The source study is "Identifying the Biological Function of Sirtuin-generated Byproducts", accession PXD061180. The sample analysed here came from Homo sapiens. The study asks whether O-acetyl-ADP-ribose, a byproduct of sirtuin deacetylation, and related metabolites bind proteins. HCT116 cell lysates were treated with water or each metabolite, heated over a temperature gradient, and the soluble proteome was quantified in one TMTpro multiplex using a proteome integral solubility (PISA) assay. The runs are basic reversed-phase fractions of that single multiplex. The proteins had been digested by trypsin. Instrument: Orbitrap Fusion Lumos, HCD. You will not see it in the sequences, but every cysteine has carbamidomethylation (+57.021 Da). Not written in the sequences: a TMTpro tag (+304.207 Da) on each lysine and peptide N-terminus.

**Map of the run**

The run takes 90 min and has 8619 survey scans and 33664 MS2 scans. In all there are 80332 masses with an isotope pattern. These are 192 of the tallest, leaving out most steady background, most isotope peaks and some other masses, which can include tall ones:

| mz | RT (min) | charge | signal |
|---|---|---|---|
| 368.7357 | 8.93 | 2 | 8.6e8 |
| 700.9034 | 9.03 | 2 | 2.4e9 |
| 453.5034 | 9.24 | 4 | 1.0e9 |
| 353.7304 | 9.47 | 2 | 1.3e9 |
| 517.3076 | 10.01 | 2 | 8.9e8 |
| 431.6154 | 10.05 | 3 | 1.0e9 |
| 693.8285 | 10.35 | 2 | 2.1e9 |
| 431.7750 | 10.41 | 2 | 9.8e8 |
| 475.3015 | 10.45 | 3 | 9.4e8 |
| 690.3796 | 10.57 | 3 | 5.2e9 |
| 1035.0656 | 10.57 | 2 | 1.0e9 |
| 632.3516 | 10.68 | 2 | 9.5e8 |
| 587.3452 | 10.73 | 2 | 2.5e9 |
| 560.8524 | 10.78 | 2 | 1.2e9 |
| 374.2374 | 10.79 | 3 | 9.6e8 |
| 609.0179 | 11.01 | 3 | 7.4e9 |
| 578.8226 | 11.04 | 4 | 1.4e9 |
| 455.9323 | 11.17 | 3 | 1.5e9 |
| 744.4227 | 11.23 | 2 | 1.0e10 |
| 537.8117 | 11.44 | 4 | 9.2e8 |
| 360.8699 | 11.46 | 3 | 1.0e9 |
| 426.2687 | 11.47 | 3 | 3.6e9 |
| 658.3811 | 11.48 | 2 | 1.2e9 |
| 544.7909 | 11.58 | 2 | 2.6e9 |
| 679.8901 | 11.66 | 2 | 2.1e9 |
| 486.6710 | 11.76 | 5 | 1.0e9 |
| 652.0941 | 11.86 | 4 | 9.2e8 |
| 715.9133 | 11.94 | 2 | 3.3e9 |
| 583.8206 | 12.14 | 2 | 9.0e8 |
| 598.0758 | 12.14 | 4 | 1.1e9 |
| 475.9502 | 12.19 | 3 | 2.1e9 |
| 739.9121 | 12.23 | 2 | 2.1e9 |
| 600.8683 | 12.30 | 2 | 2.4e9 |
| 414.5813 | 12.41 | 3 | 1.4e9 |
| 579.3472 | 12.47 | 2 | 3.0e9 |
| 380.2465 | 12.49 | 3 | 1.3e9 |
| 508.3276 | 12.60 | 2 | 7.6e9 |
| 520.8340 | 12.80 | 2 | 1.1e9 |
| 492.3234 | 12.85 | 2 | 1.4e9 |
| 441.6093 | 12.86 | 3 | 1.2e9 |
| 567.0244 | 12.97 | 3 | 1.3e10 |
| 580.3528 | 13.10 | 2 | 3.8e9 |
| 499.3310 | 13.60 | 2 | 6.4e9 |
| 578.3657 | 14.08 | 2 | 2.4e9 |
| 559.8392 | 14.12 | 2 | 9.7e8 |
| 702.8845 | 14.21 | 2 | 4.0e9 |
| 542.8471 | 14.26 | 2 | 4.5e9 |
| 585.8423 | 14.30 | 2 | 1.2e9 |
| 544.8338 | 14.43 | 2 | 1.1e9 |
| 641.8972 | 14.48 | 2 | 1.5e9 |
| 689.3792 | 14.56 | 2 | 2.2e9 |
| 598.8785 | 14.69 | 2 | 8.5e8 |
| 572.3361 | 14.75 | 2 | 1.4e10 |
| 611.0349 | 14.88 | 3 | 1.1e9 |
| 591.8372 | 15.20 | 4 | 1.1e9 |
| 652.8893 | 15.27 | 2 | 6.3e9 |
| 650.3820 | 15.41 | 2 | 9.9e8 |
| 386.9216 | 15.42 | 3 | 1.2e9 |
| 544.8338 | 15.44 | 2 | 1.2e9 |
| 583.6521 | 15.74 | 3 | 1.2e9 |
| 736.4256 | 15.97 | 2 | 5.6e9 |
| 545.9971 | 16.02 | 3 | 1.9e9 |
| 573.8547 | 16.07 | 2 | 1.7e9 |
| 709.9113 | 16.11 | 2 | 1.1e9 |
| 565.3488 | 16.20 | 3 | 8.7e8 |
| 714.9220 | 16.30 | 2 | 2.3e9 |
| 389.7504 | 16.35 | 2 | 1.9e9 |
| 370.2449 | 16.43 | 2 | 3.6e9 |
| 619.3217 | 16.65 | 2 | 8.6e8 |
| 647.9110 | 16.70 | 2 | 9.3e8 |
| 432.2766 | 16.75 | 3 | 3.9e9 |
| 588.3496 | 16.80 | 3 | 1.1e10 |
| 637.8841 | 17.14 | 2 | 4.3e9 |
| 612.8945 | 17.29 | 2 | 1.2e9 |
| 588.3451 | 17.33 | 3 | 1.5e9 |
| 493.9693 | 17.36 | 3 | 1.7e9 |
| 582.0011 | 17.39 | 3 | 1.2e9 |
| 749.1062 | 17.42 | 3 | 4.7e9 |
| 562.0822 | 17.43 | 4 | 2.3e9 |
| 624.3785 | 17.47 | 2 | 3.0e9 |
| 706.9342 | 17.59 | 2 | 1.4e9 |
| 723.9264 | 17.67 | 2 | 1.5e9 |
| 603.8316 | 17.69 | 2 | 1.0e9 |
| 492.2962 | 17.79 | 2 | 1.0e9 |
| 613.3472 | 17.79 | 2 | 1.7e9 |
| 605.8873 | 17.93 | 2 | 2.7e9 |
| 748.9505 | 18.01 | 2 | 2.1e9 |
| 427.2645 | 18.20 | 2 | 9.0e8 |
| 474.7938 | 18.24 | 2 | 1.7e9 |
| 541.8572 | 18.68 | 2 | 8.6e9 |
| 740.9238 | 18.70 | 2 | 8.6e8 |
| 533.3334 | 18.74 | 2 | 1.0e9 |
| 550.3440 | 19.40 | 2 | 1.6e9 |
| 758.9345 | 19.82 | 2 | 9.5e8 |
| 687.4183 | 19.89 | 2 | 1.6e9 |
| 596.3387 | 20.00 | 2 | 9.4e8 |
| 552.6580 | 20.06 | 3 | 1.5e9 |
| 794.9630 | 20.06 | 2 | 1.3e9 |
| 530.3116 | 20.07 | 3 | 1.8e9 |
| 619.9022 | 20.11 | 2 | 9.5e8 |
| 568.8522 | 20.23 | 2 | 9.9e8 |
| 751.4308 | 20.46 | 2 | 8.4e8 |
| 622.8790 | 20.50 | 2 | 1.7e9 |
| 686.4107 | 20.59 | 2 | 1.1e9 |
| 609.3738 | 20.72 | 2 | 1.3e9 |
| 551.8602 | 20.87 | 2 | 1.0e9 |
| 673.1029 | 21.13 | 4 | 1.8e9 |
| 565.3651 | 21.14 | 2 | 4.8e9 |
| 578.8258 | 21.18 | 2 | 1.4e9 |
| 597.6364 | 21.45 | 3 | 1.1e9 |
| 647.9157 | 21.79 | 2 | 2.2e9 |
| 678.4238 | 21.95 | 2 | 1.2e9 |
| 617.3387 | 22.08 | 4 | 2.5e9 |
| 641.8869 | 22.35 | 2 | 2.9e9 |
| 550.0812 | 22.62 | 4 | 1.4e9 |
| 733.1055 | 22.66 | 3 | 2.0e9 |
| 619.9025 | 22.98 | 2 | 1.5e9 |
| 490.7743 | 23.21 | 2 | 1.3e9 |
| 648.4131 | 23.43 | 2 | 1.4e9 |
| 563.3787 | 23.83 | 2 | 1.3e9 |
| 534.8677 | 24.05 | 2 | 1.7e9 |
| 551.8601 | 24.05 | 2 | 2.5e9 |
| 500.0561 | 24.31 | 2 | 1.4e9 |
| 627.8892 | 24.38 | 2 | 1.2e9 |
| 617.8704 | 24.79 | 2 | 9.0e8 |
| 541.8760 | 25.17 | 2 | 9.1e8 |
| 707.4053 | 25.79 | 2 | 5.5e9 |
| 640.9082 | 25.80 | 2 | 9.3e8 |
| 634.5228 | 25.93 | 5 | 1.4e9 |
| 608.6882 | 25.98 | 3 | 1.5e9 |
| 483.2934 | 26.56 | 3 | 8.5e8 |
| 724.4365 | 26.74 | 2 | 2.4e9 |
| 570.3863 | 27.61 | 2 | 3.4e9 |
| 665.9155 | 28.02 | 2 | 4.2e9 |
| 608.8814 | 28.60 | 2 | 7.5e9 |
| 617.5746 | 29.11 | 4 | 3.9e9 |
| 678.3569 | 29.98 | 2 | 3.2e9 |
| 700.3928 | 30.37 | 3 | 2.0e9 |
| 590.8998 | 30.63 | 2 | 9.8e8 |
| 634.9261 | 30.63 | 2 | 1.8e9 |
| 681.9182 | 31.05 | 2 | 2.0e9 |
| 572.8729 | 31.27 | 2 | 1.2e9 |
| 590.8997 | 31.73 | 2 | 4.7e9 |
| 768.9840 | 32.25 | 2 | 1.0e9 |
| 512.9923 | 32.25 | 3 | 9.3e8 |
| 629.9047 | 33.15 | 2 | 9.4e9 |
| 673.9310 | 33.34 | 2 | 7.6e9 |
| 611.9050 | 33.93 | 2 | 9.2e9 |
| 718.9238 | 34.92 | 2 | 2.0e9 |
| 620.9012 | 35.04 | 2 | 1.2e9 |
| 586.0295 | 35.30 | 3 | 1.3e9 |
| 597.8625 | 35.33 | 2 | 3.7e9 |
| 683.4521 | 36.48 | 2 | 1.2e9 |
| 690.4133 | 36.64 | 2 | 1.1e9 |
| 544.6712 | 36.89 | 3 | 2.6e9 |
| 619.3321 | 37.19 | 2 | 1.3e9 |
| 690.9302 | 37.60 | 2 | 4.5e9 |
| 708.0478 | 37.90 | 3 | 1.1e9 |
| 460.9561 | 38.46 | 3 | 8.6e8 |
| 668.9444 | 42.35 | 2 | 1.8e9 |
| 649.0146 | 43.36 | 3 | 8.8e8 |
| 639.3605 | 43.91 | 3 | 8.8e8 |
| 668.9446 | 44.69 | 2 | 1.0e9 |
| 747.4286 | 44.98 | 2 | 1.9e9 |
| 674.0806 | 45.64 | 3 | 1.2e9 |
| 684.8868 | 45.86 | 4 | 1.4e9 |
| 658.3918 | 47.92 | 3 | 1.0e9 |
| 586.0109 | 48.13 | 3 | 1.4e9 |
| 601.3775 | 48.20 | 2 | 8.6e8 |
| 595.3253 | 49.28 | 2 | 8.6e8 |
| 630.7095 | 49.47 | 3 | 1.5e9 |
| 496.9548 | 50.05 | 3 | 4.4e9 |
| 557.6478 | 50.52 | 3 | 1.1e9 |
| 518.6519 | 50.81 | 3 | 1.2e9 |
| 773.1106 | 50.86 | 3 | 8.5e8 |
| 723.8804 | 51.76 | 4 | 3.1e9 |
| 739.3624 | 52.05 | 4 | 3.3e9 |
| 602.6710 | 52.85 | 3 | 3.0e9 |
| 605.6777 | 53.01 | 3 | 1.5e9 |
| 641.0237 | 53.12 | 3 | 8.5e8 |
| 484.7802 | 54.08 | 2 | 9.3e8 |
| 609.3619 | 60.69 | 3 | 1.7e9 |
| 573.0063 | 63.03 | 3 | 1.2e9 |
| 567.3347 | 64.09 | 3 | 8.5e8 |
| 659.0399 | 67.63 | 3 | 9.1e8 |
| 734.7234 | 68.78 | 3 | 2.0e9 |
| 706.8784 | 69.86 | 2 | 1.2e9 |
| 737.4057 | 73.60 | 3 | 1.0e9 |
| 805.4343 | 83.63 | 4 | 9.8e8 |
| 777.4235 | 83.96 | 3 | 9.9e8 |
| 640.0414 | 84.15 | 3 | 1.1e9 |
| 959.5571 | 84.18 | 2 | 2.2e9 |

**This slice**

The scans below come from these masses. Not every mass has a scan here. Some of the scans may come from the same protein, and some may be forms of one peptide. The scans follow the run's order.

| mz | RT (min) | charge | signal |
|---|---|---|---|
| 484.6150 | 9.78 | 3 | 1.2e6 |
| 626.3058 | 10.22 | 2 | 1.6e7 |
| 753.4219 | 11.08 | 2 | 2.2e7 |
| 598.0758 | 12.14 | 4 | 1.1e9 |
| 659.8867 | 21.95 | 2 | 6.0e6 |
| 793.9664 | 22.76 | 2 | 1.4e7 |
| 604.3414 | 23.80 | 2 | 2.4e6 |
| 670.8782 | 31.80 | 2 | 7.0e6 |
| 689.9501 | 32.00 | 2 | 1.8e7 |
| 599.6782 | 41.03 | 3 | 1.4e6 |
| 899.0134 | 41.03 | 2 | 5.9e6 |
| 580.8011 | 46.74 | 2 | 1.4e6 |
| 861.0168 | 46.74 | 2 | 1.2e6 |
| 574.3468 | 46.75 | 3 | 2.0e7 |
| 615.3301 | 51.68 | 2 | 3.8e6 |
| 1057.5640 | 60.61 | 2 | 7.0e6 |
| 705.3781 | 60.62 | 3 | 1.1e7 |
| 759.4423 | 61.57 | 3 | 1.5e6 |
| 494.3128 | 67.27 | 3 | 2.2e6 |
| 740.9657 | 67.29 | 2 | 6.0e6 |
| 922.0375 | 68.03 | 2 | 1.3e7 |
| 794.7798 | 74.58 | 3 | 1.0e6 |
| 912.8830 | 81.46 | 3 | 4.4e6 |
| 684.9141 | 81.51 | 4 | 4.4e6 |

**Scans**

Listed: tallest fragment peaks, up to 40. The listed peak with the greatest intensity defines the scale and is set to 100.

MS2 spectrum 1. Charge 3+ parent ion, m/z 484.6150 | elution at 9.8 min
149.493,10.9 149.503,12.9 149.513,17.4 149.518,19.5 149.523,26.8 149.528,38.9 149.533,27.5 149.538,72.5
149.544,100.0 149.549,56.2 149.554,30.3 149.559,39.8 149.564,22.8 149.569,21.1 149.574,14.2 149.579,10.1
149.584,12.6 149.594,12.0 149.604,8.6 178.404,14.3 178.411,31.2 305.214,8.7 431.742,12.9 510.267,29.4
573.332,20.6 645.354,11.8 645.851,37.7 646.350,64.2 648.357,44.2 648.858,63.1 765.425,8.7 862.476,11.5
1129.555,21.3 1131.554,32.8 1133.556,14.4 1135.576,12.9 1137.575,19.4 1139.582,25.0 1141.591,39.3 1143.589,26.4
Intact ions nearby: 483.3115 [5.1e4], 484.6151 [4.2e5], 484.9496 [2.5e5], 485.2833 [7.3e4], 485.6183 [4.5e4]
First choice: ERPPGCK
Assignment confidence: 0.90
Protein: Ecto-NOX disulfide-thiol exchanger 1 (ENOX1, Q8TC92) (or a close relative)
Fragment matches: 765.425: y4, 862.476: y5, 431.742: y5^2, 573.332: b2-NH3, 305.214: whole tag

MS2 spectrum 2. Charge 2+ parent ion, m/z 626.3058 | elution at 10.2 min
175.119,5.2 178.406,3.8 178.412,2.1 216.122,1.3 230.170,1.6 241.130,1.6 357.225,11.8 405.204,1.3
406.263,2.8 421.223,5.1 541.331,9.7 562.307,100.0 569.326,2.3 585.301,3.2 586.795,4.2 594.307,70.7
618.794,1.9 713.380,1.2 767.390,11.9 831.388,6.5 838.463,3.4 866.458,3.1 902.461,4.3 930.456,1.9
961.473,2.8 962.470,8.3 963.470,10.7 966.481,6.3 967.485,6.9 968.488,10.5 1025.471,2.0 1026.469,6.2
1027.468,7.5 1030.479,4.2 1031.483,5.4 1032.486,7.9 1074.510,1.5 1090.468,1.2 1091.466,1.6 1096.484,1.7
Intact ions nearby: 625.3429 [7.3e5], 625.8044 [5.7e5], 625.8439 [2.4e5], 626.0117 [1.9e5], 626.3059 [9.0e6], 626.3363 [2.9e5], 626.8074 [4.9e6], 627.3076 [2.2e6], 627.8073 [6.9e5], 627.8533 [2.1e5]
First choice: TYM(+15.99)DVM(+15.99)R
Assignment confidence: 0.90
Protein: Splicing factor 3B subunit 1 (SF3B1, O75533)
Fragment matches: 175.119: y1, 421.223: y3, 406.263: b1, 569.326: b2, 831.388: b4, 930.456: b5, 357.225: y3-CH4SO, 767.390: b4-CH4SO, 866.458: b5-CH4SO, 541.331: a2, 902.461: a5, 594.307: precursor-CH4SO^2

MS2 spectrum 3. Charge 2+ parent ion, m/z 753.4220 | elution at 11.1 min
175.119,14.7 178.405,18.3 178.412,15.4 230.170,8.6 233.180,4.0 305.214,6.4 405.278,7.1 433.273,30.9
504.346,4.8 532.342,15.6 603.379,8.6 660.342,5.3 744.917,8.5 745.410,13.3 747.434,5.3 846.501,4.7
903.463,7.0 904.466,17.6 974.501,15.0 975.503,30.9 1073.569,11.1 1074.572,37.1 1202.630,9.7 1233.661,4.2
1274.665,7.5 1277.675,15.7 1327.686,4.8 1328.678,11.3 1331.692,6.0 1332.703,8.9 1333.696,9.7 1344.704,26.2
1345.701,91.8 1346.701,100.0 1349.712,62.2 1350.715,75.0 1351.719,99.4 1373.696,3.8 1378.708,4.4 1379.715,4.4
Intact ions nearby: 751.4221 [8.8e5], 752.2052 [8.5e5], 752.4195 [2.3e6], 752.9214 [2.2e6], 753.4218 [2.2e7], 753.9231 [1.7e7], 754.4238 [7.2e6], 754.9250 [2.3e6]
First choice: QVAGSVGGNTGVR
Assignment confidence: 0.99
Protein: Transmembrane protein 132A (TMEM132A, Q24JP5)
Fragment matches: 175.119: y1, 660.342: y7, 903.463: y10, 974.501: y11, 1073.569: y12, 433.273: b1, 532.342: b2, 603.379: b3, 747.434: b5, 846.501: b6, 405.278: a1, 504.346: a2, 305.214: whole tag

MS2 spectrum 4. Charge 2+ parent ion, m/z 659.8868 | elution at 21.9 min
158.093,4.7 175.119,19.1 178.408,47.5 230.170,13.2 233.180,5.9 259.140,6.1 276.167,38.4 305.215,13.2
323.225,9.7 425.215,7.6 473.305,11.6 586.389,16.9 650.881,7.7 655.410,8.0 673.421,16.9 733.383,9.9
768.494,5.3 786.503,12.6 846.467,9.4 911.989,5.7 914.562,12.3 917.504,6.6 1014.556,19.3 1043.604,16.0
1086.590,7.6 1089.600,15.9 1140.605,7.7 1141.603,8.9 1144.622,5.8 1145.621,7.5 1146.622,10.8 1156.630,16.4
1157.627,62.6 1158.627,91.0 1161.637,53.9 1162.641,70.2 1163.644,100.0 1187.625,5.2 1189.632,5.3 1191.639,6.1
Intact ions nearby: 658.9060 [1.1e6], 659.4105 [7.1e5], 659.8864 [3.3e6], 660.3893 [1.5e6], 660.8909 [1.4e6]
First choice: PALSLQETR
Assignment confidence: 0.99
Protein: Mitogen-activated protein kinase kinase kinase 2 (MAP3K2, Q9Y2U5)
Fragment matches: 175.119: y1, 276.167: y2, 733.383: y6, 846.467: y7, 917.504: y8, 473.305: b2, 586.389: b3, 673.421: b4, 786.503: b5, 914.562: b6, 1043.604: b7, 158.093: y1-NH3, 259.140: y2-NH3, 655.410: b4-H2O, 768.494: b5-H2O, 650.881: precursor-H2O^2, 305.215: whole tag

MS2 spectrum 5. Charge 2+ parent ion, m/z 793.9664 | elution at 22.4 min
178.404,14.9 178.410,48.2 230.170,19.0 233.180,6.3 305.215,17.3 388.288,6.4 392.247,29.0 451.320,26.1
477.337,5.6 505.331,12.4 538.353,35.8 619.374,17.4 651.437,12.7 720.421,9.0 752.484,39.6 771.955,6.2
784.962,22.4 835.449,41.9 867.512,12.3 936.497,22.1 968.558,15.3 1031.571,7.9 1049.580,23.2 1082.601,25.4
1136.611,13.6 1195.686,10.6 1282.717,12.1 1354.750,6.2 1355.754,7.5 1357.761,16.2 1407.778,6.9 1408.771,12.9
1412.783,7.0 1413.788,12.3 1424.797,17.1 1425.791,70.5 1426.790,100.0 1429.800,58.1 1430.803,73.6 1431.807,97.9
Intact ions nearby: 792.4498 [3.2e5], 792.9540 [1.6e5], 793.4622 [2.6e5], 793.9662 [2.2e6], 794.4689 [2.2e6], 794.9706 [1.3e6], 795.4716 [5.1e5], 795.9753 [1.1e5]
First choice: SINTDTLSK
Assignment confidence: 0.99
Protein: Protein NEDD1 (NEDD1, Q8NHV4)
Fragment matches: 451.320: y1, 538.353: y2, 651.437: y3, 752.484: y4, 867.512: y5, 968.558: y6, 1082.601: y7, 1195.686: y8, 392.247: b1, 505.331: b2, 619.374: b3, 720.421: b4, 835.449: b5, 936.497: b6, 1049.580: b7, 1136.611: b8, 1031.571: b7-H2O, 477.337: a2, 784.962: precursor-H2O^2, 305.215: whole tag

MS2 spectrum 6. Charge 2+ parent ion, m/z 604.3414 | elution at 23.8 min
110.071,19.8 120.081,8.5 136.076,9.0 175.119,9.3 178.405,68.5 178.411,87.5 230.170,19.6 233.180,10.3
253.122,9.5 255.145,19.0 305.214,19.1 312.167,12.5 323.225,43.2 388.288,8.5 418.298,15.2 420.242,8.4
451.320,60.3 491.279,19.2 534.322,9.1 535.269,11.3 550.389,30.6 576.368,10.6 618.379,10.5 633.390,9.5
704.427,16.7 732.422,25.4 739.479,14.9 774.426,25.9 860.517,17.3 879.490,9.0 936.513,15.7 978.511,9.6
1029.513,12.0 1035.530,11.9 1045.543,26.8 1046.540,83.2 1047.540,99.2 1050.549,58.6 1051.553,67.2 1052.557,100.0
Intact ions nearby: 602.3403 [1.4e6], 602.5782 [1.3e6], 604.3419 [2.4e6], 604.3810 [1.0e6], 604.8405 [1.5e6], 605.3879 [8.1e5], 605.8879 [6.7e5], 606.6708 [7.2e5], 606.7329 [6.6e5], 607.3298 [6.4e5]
First choice: ELANFGPR
Assignment confidence: 0.90
Protein: Structural maintenance of chromosomes protein 1A (SMC1A, Q14683)
Fragment matches: 175.119: y1, 774.426: y7, 618.379: b3, 732.422: b4, 879.490: b5, 936.513: b6, 255.145: y2-NH3, 312.167: y3-NH3, 704.427: a4, 120.081: immonium F, 305.214: whole tag

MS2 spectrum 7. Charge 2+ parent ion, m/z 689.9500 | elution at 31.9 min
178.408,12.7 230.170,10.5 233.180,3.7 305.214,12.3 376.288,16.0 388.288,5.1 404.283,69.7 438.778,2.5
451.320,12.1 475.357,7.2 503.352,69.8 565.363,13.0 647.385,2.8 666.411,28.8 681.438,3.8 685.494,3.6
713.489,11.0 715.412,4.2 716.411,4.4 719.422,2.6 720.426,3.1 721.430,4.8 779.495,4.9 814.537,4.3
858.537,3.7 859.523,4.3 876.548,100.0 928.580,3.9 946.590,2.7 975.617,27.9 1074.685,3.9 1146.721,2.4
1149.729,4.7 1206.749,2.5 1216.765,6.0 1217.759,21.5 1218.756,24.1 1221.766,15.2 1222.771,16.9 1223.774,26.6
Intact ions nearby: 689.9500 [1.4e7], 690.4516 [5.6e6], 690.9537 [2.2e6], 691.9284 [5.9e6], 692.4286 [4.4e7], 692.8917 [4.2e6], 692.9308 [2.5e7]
First choice: VVPITNK
Assignment confidence: 0.99
Protein: BTB/POZ domain-containing protein KCTD3 (KCTD3, Q9Y597)
Fragment matches: 451.320: y1, 565.363: y2, 666.411: y3, 779.495: y4, 876.548: y5, 438.778: y5^2, 975.617: y6, 404.283: b1, 503.352: b2, 713.489: b4, 814.537: b5, 928.580: b6, 858.537: y5-H2O, 859.523: y5-NH3, 376.288: a1, 475.357: a2, 685.494: a4, 681.438: precursor-NH3^2, 305.214: whole tag

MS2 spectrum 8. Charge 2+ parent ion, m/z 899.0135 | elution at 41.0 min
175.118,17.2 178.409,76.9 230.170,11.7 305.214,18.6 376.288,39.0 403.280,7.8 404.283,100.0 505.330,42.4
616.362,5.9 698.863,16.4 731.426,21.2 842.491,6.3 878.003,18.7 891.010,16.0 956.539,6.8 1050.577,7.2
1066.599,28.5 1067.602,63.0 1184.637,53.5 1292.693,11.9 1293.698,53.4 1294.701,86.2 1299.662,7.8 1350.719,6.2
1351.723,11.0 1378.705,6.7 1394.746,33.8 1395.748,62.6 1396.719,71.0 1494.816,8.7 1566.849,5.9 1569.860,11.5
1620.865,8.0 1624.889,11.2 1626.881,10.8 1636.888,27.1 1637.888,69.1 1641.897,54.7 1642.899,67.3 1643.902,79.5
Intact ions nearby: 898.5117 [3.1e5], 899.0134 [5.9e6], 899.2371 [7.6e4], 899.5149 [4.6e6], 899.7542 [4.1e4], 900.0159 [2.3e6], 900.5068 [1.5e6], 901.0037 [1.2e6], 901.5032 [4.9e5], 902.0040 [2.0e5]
First choice: VTPEPGAGPTQGLLR
Assignment confidence: 0.90
Protein: Transcriptional repressor p66-alpha (GATAD2A, Q86YP4)
Fragment matches: 175.118: y1, 1066.599: y11, 1292.693: y13, 404.283: b1, 505.330: b2, 731.426: b4, 956.539: b7, 376.288: a1, 305.214: whole tag

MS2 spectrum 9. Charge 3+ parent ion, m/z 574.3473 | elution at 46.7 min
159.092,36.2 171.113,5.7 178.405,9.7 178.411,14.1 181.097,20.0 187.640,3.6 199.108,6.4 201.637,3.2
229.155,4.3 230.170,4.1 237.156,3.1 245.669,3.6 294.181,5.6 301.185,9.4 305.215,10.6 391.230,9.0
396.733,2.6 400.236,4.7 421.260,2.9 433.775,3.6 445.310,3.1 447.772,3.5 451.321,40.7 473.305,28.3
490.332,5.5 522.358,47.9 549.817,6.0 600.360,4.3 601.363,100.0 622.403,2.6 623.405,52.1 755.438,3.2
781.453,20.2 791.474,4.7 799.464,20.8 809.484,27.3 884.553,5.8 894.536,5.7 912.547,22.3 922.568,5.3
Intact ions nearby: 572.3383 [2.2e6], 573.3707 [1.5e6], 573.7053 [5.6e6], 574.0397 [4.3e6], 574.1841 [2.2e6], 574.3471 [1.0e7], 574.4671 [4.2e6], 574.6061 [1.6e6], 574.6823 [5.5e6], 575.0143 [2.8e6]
First choice: PAQPTLWTAK
Assignment confidence: 0.99
Protein: Transmembrane protein 132A (TMEM132A, Q24JP5)
Fragment matches: 451.321: y1, 522.358: y2, 623.405: y3, 809.484: y4, 922.568: y5, 473.305: b2, 601.363: b3, 799.464: b5, 912.547: b6, 791.474: y4-H2O, 396.733: y4-NH3^2, 781.453: b5-H2O, 894.536: b6-H2O, 445.310: a2, 884.553: a6, 171.113: internal PT-CO, 181.097: internal PT-H2O, 199.108: internal PT, 159.092: immonium W, 305.215: whole tag

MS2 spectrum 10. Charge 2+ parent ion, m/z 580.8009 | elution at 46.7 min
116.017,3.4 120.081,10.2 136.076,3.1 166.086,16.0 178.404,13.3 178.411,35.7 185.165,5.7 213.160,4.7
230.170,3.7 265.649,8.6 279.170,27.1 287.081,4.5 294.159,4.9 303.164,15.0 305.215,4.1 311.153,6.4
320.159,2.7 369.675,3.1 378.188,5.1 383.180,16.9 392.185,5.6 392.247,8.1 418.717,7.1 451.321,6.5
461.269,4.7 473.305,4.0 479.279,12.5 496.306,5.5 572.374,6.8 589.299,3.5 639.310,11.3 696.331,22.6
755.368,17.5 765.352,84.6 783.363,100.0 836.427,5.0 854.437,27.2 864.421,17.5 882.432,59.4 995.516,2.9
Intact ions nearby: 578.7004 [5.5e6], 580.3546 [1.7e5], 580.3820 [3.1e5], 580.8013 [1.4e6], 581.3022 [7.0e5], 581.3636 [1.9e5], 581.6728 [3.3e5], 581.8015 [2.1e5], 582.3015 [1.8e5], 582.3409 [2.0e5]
First choice: SSCGSVLF
Assignment confidence: 0.99
Protein: BTB/POZ domain-containing protein KCTD3 (KCTD3, Q9Y597)
Fragment matches: 166.086: y1, 279.170: y2, 392.247: b1, 479.279: b2, 639.310: b3, 696.331: b4, 783.363: b5, 882.432: b6, 995.516: b7, 461.269: b2-H2O, 765.352: b5-H2O, 864.421: b6-H2O, 755.368: a5, 854.437: a6, 185.165: internal VL-CO, 213.160: internal VL, 120.081: immonium F, 305.215: whole tag

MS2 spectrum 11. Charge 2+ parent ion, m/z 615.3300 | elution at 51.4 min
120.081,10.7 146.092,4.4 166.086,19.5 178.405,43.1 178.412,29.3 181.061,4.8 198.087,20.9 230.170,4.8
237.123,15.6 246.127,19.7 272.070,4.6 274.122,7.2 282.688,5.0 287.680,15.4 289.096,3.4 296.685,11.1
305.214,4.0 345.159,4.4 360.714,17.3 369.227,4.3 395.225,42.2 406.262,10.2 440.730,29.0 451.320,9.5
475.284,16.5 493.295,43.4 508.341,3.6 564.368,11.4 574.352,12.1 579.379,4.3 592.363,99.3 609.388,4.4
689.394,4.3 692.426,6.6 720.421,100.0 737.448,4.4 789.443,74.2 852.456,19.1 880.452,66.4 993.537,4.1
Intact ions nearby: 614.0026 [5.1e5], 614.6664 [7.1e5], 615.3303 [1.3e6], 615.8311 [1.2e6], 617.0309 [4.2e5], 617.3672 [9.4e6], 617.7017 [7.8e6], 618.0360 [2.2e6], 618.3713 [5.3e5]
First choice: TSVQCIAF
Assignment confidence: 0.99
Protein: Protein NEDD1 (NEDD1, Q8NHV4)
Fragment matches: 166.086: y1, 237.123: y2, 406.262: b1, 493.295: b2, 592.363: b3, 720.421: b4, 880.452: b5, 993.537: b6, 475.284: b2-H2O, 574.352: b3-H2O, 564.368: a3, 692.426: a4, 852.456: a5, 246.127: internal CI-CO, 274.122: internal CI, 289.096: internal QC, 345.159: internal CIA, 120.081: immonium F, 305.214: whole tag

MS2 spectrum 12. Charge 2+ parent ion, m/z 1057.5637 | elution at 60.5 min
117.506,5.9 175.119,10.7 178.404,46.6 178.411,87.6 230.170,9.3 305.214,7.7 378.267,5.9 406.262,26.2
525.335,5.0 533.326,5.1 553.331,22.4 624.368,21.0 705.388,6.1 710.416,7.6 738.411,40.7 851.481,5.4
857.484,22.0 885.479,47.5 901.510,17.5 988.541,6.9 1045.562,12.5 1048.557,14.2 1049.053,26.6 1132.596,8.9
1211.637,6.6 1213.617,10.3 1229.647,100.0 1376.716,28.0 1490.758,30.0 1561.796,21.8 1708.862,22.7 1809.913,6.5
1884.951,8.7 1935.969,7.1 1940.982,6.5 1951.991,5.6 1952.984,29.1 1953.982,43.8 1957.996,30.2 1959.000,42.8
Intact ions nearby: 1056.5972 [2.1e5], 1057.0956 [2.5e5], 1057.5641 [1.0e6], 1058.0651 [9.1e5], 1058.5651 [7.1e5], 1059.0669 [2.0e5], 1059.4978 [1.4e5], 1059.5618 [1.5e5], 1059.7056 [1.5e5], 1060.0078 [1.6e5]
First choice: TFANFPSGSPVSASTLAR
Assignment confidence: 0.99
Protein: E3 ubiquitin-protein ligase XIAP (XIAP, P98170)
Fragment matches: 175.119: y1, 705.388: y7, 901.510: y9, 988.541: y10, 1045.562: y11, 1132.596: y12, 1229.647: y13, 1376.716: y14, 1490.758: y15, 1561.796: y16, 1708.862: y17, 406.262: b1, 553.331: b2, 624.368: b3, 738.411: b4, 885.479: b5, 1213.617: b9, 1211.637: y13-H2O, 378.267: a1, 525.335: a2, 710.416: a4, 857.484: a5, 1048.557: precursor-H2O^2, 1049.053: precursor-NH3^2, 305.214: whole tag

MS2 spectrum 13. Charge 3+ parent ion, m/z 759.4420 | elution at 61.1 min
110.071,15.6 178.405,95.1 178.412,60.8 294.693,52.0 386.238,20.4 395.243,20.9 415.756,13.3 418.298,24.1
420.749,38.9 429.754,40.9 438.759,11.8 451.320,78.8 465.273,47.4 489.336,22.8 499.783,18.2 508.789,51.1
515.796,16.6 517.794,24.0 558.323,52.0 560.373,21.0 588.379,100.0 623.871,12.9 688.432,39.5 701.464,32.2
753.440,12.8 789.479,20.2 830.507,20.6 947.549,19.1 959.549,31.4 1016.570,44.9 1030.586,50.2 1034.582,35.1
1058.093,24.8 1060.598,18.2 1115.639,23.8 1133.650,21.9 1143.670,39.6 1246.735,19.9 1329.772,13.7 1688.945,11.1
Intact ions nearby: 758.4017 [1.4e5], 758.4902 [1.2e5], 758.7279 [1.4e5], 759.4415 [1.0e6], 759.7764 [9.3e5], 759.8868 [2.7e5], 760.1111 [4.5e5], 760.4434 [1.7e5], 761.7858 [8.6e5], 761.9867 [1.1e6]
First choice: IAAQTSASVLAEELHK
Assignment confidence: 0.99
Protein: Kinectin (KTN1, Q86UP2)
Fragment matches: 451.320: y1, 588.379: y2, 294.693: y2^2, 701.464: y3, 830.507: y4, 415.756: y4^2, 959.549: y5, 1030.586: y6, 515.796: y6^2, 1143.670: y7, 1329.772: y9, 418.298: b1, 489.336: b2, 560.373: b3, 688.432: b4, 789.479: b5, 947.549: b7, 1034.582: b8, 1133.650: b9, 1246.735: b10, 1688.945: b14, 1016.570: b8-H2O, 1115.639: b9-H2O, 753.440: precursor-H2O^3, 110.071: immonium H

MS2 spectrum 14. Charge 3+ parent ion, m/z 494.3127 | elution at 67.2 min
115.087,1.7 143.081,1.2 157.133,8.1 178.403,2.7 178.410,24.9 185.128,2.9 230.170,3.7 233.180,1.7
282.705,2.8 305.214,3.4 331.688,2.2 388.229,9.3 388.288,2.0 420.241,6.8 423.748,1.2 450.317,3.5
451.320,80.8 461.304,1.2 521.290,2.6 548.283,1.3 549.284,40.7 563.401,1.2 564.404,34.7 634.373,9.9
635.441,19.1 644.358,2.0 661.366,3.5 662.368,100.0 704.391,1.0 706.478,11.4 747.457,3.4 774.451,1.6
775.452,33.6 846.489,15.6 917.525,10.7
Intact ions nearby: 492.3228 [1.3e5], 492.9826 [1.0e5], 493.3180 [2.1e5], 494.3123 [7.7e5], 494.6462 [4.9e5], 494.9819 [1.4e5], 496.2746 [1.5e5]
First choice: DELLAAIK
Assignment confidence: 0.99
Protein: Collagen alpha-1(XII) chain (COL12A1, Q99715)
Fragment matches: 451.320: y1, 564.404: y2, 282.705: y2^2, 635.441: y3, 706.478: y4, 420.241: b1, 549.284: b2, 662.368: b3, 775.452: b4, 846.489: b5, 917.525: b6, 644.358: b3-H2O, 521.290: a2, 634.373: a3, 747.457: a4, 115.087: internal AA-CO, 143.081: internal AA, 157.133: internal LA-CO, 185.128: internal LA, 305.214: whole tag

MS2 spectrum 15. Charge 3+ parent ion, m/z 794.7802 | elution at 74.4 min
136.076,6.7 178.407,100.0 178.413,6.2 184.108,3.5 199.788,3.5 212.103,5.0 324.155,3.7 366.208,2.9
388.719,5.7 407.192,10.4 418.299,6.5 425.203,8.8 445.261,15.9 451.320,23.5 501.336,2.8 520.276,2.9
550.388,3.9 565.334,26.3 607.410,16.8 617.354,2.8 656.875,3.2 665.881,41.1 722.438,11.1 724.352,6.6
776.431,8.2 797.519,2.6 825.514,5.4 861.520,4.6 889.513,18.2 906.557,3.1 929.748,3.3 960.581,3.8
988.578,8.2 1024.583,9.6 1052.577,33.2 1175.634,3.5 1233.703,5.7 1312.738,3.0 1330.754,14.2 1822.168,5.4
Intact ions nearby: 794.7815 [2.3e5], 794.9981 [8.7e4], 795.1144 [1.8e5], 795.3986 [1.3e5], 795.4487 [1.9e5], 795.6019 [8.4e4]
First choice: LM(+15.99)PNLYPPETIADGVK
Assignment confidence: 0.99
Protein: Serine racemase (SRR, Q9GZT4)
Fragment matches: 451.320: y1, 550.388: y2, 607.410: y3, 722.438: y4, 906.557: y6, 1233.703: y9, 617.354: y9^2, 1330.754: y10, 665.881: y10^2, 418.299: b1, 565.334: b2, 776.431: b4, 889.513: b5, 1052.577: b6, 1312.738: y10-H2O, 656.875: y10-H2O^2, 501.336: b2-CH4SO, 825.514: b5-CH4SO, 988.578: b6-CH4SO, 861.520: a5, 1024.583: a6, 184.108: internal PN-CO, 212.103: internal PN, 324.155: internal PPE, 425.203: internal PPET, 136.076: immonium Y

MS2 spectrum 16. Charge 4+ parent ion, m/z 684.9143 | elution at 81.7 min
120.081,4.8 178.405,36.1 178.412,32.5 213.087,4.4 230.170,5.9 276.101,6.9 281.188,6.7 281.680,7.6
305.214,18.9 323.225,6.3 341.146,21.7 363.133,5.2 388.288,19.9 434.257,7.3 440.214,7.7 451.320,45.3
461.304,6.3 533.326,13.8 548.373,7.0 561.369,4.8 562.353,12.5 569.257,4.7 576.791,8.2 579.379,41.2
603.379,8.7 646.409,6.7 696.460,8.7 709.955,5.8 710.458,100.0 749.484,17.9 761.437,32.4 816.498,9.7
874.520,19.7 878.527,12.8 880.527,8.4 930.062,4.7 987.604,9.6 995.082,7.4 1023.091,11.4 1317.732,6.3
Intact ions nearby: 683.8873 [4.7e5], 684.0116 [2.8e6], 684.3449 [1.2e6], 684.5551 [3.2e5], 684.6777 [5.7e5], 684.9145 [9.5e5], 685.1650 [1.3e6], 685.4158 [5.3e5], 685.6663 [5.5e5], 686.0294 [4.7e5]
First choice: EVIDLLKPDQVEGIQK
Assignment confidence: 0.99
Protein: Kinectin (KTN1, Q86UP2)
Fragment matches: 451.320: y1, 579.379: y2, 749.484: y4, 878.527: y5, 1317.732: y9, 434.257: b1, 533.326: b2, 646.409: b3, 761.437: b4, 874.520: b5, 987.604: b6, 710.458: b7^2, 816.498: b9^2, 880.527: b10^2, 930.062: b11^2, 1023.091: b13^2, 561.369: y2-H2O, 562.353: y2-NH3, 281.680: y2-NH3^2, 213.087: internal PD, 341.146: internal PDQ, 440.214: internal PDQV, 569.257: internal PDQVE, 305.214: whole tag

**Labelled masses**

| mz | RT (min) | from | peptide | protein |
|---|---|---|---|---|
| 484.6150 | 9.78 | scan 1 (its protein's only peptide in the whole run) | ERPPGCK | ENOX1 (or a close relative) (rests on one peptide) |
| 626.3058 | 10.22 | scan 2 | TYM(+15.99)DVM(+15.99)R | SF3B1 |
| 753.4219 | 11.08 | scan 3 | QVAGSVGGNTGVR | TMEM132A |
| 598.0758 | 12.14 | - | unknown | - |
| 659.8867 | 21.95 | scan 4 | PALSLQETR | MAP3K2 |
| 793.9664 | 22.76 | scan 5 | SINTDTLSK | NEDD1 |
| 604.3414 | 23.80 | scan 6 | ELANFGPR | SMC1A |
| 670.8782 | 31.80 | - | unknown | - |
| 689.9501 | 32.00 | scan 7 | VVPITNK | KCTD3 |
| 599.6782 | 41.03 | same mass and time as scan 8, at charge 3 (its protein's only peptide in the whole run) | VTPEPGAGPTQGLLR | GATAD2A (rests on one peptide) |
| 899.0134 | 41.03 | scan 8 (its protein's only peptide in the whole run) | VTPEPGAGPTQGLLR | GATAD2A (rests on one peptide) |
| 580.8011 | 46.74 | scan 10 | SSCGSVLF | KCTD3 |
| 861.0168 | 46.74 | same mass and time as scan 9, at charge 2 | PAQPTLWTAK | TMEM132A |
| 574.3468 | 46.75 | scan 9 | PAQPTLWTAK | TMEM132A |
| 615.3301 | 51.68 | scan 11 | TSVQCIAF | NEDD1 |
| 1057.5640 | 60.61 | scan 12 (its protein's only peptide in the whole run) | TFANFPSGSPVSASTLAR | XIAP (rests on one peptide) |
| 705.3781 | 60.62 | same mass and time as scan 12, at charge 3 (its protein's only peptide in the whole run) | TFANFPSGSPVSASTLAR | XIAP (rests on one peptide) |
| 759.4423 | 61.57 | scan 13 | IAAQTSASVLAEELHK | KTN1 |
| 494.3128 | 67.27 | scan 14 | DELLAAIK | COL12A1 |
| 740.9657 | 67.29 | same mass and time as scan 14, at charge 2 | DELLAAIK | COL12A1 |
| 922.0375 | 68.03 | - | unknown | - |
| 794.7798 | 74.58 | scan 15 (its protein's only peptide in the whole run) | LM(+15.99)PNLYPPETIADGVK | SRR (rests on one peptide) |
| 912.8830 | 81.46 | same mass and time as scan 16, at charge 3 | EVIDLLKPDQVEGIQK | KTN1 |
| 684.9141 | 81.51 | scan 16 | EVIDLLKPDQVEGIQK | KTN1 |

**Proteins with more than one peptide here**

- Scans 3 and 9: 2 peptides of Transmembrane protein 132A (TMEM132A, Q24JP5). These scans cover residues 303-312 and 796-808 of its 1023 residues.
- Scans 5 and 11: 2 peptides of Protein NEDD1 (NEDD1, Q8NHV4). These scans cover residues 292-299 and 377-385 of its 660 residues.
- Scans 7 and 10: 2 peptides of BTB/POZ domain-containing protein KCTD3 (KCTD3, Q9Y597). These scans cover residues 118-125 and 504-510 of its 815 residues.
- Scans 13 and 16: 2 peptides of Kinectin (KTN1, Q86UP2). These scans cover residues 250-265 and 592-607 of its 1357 residues.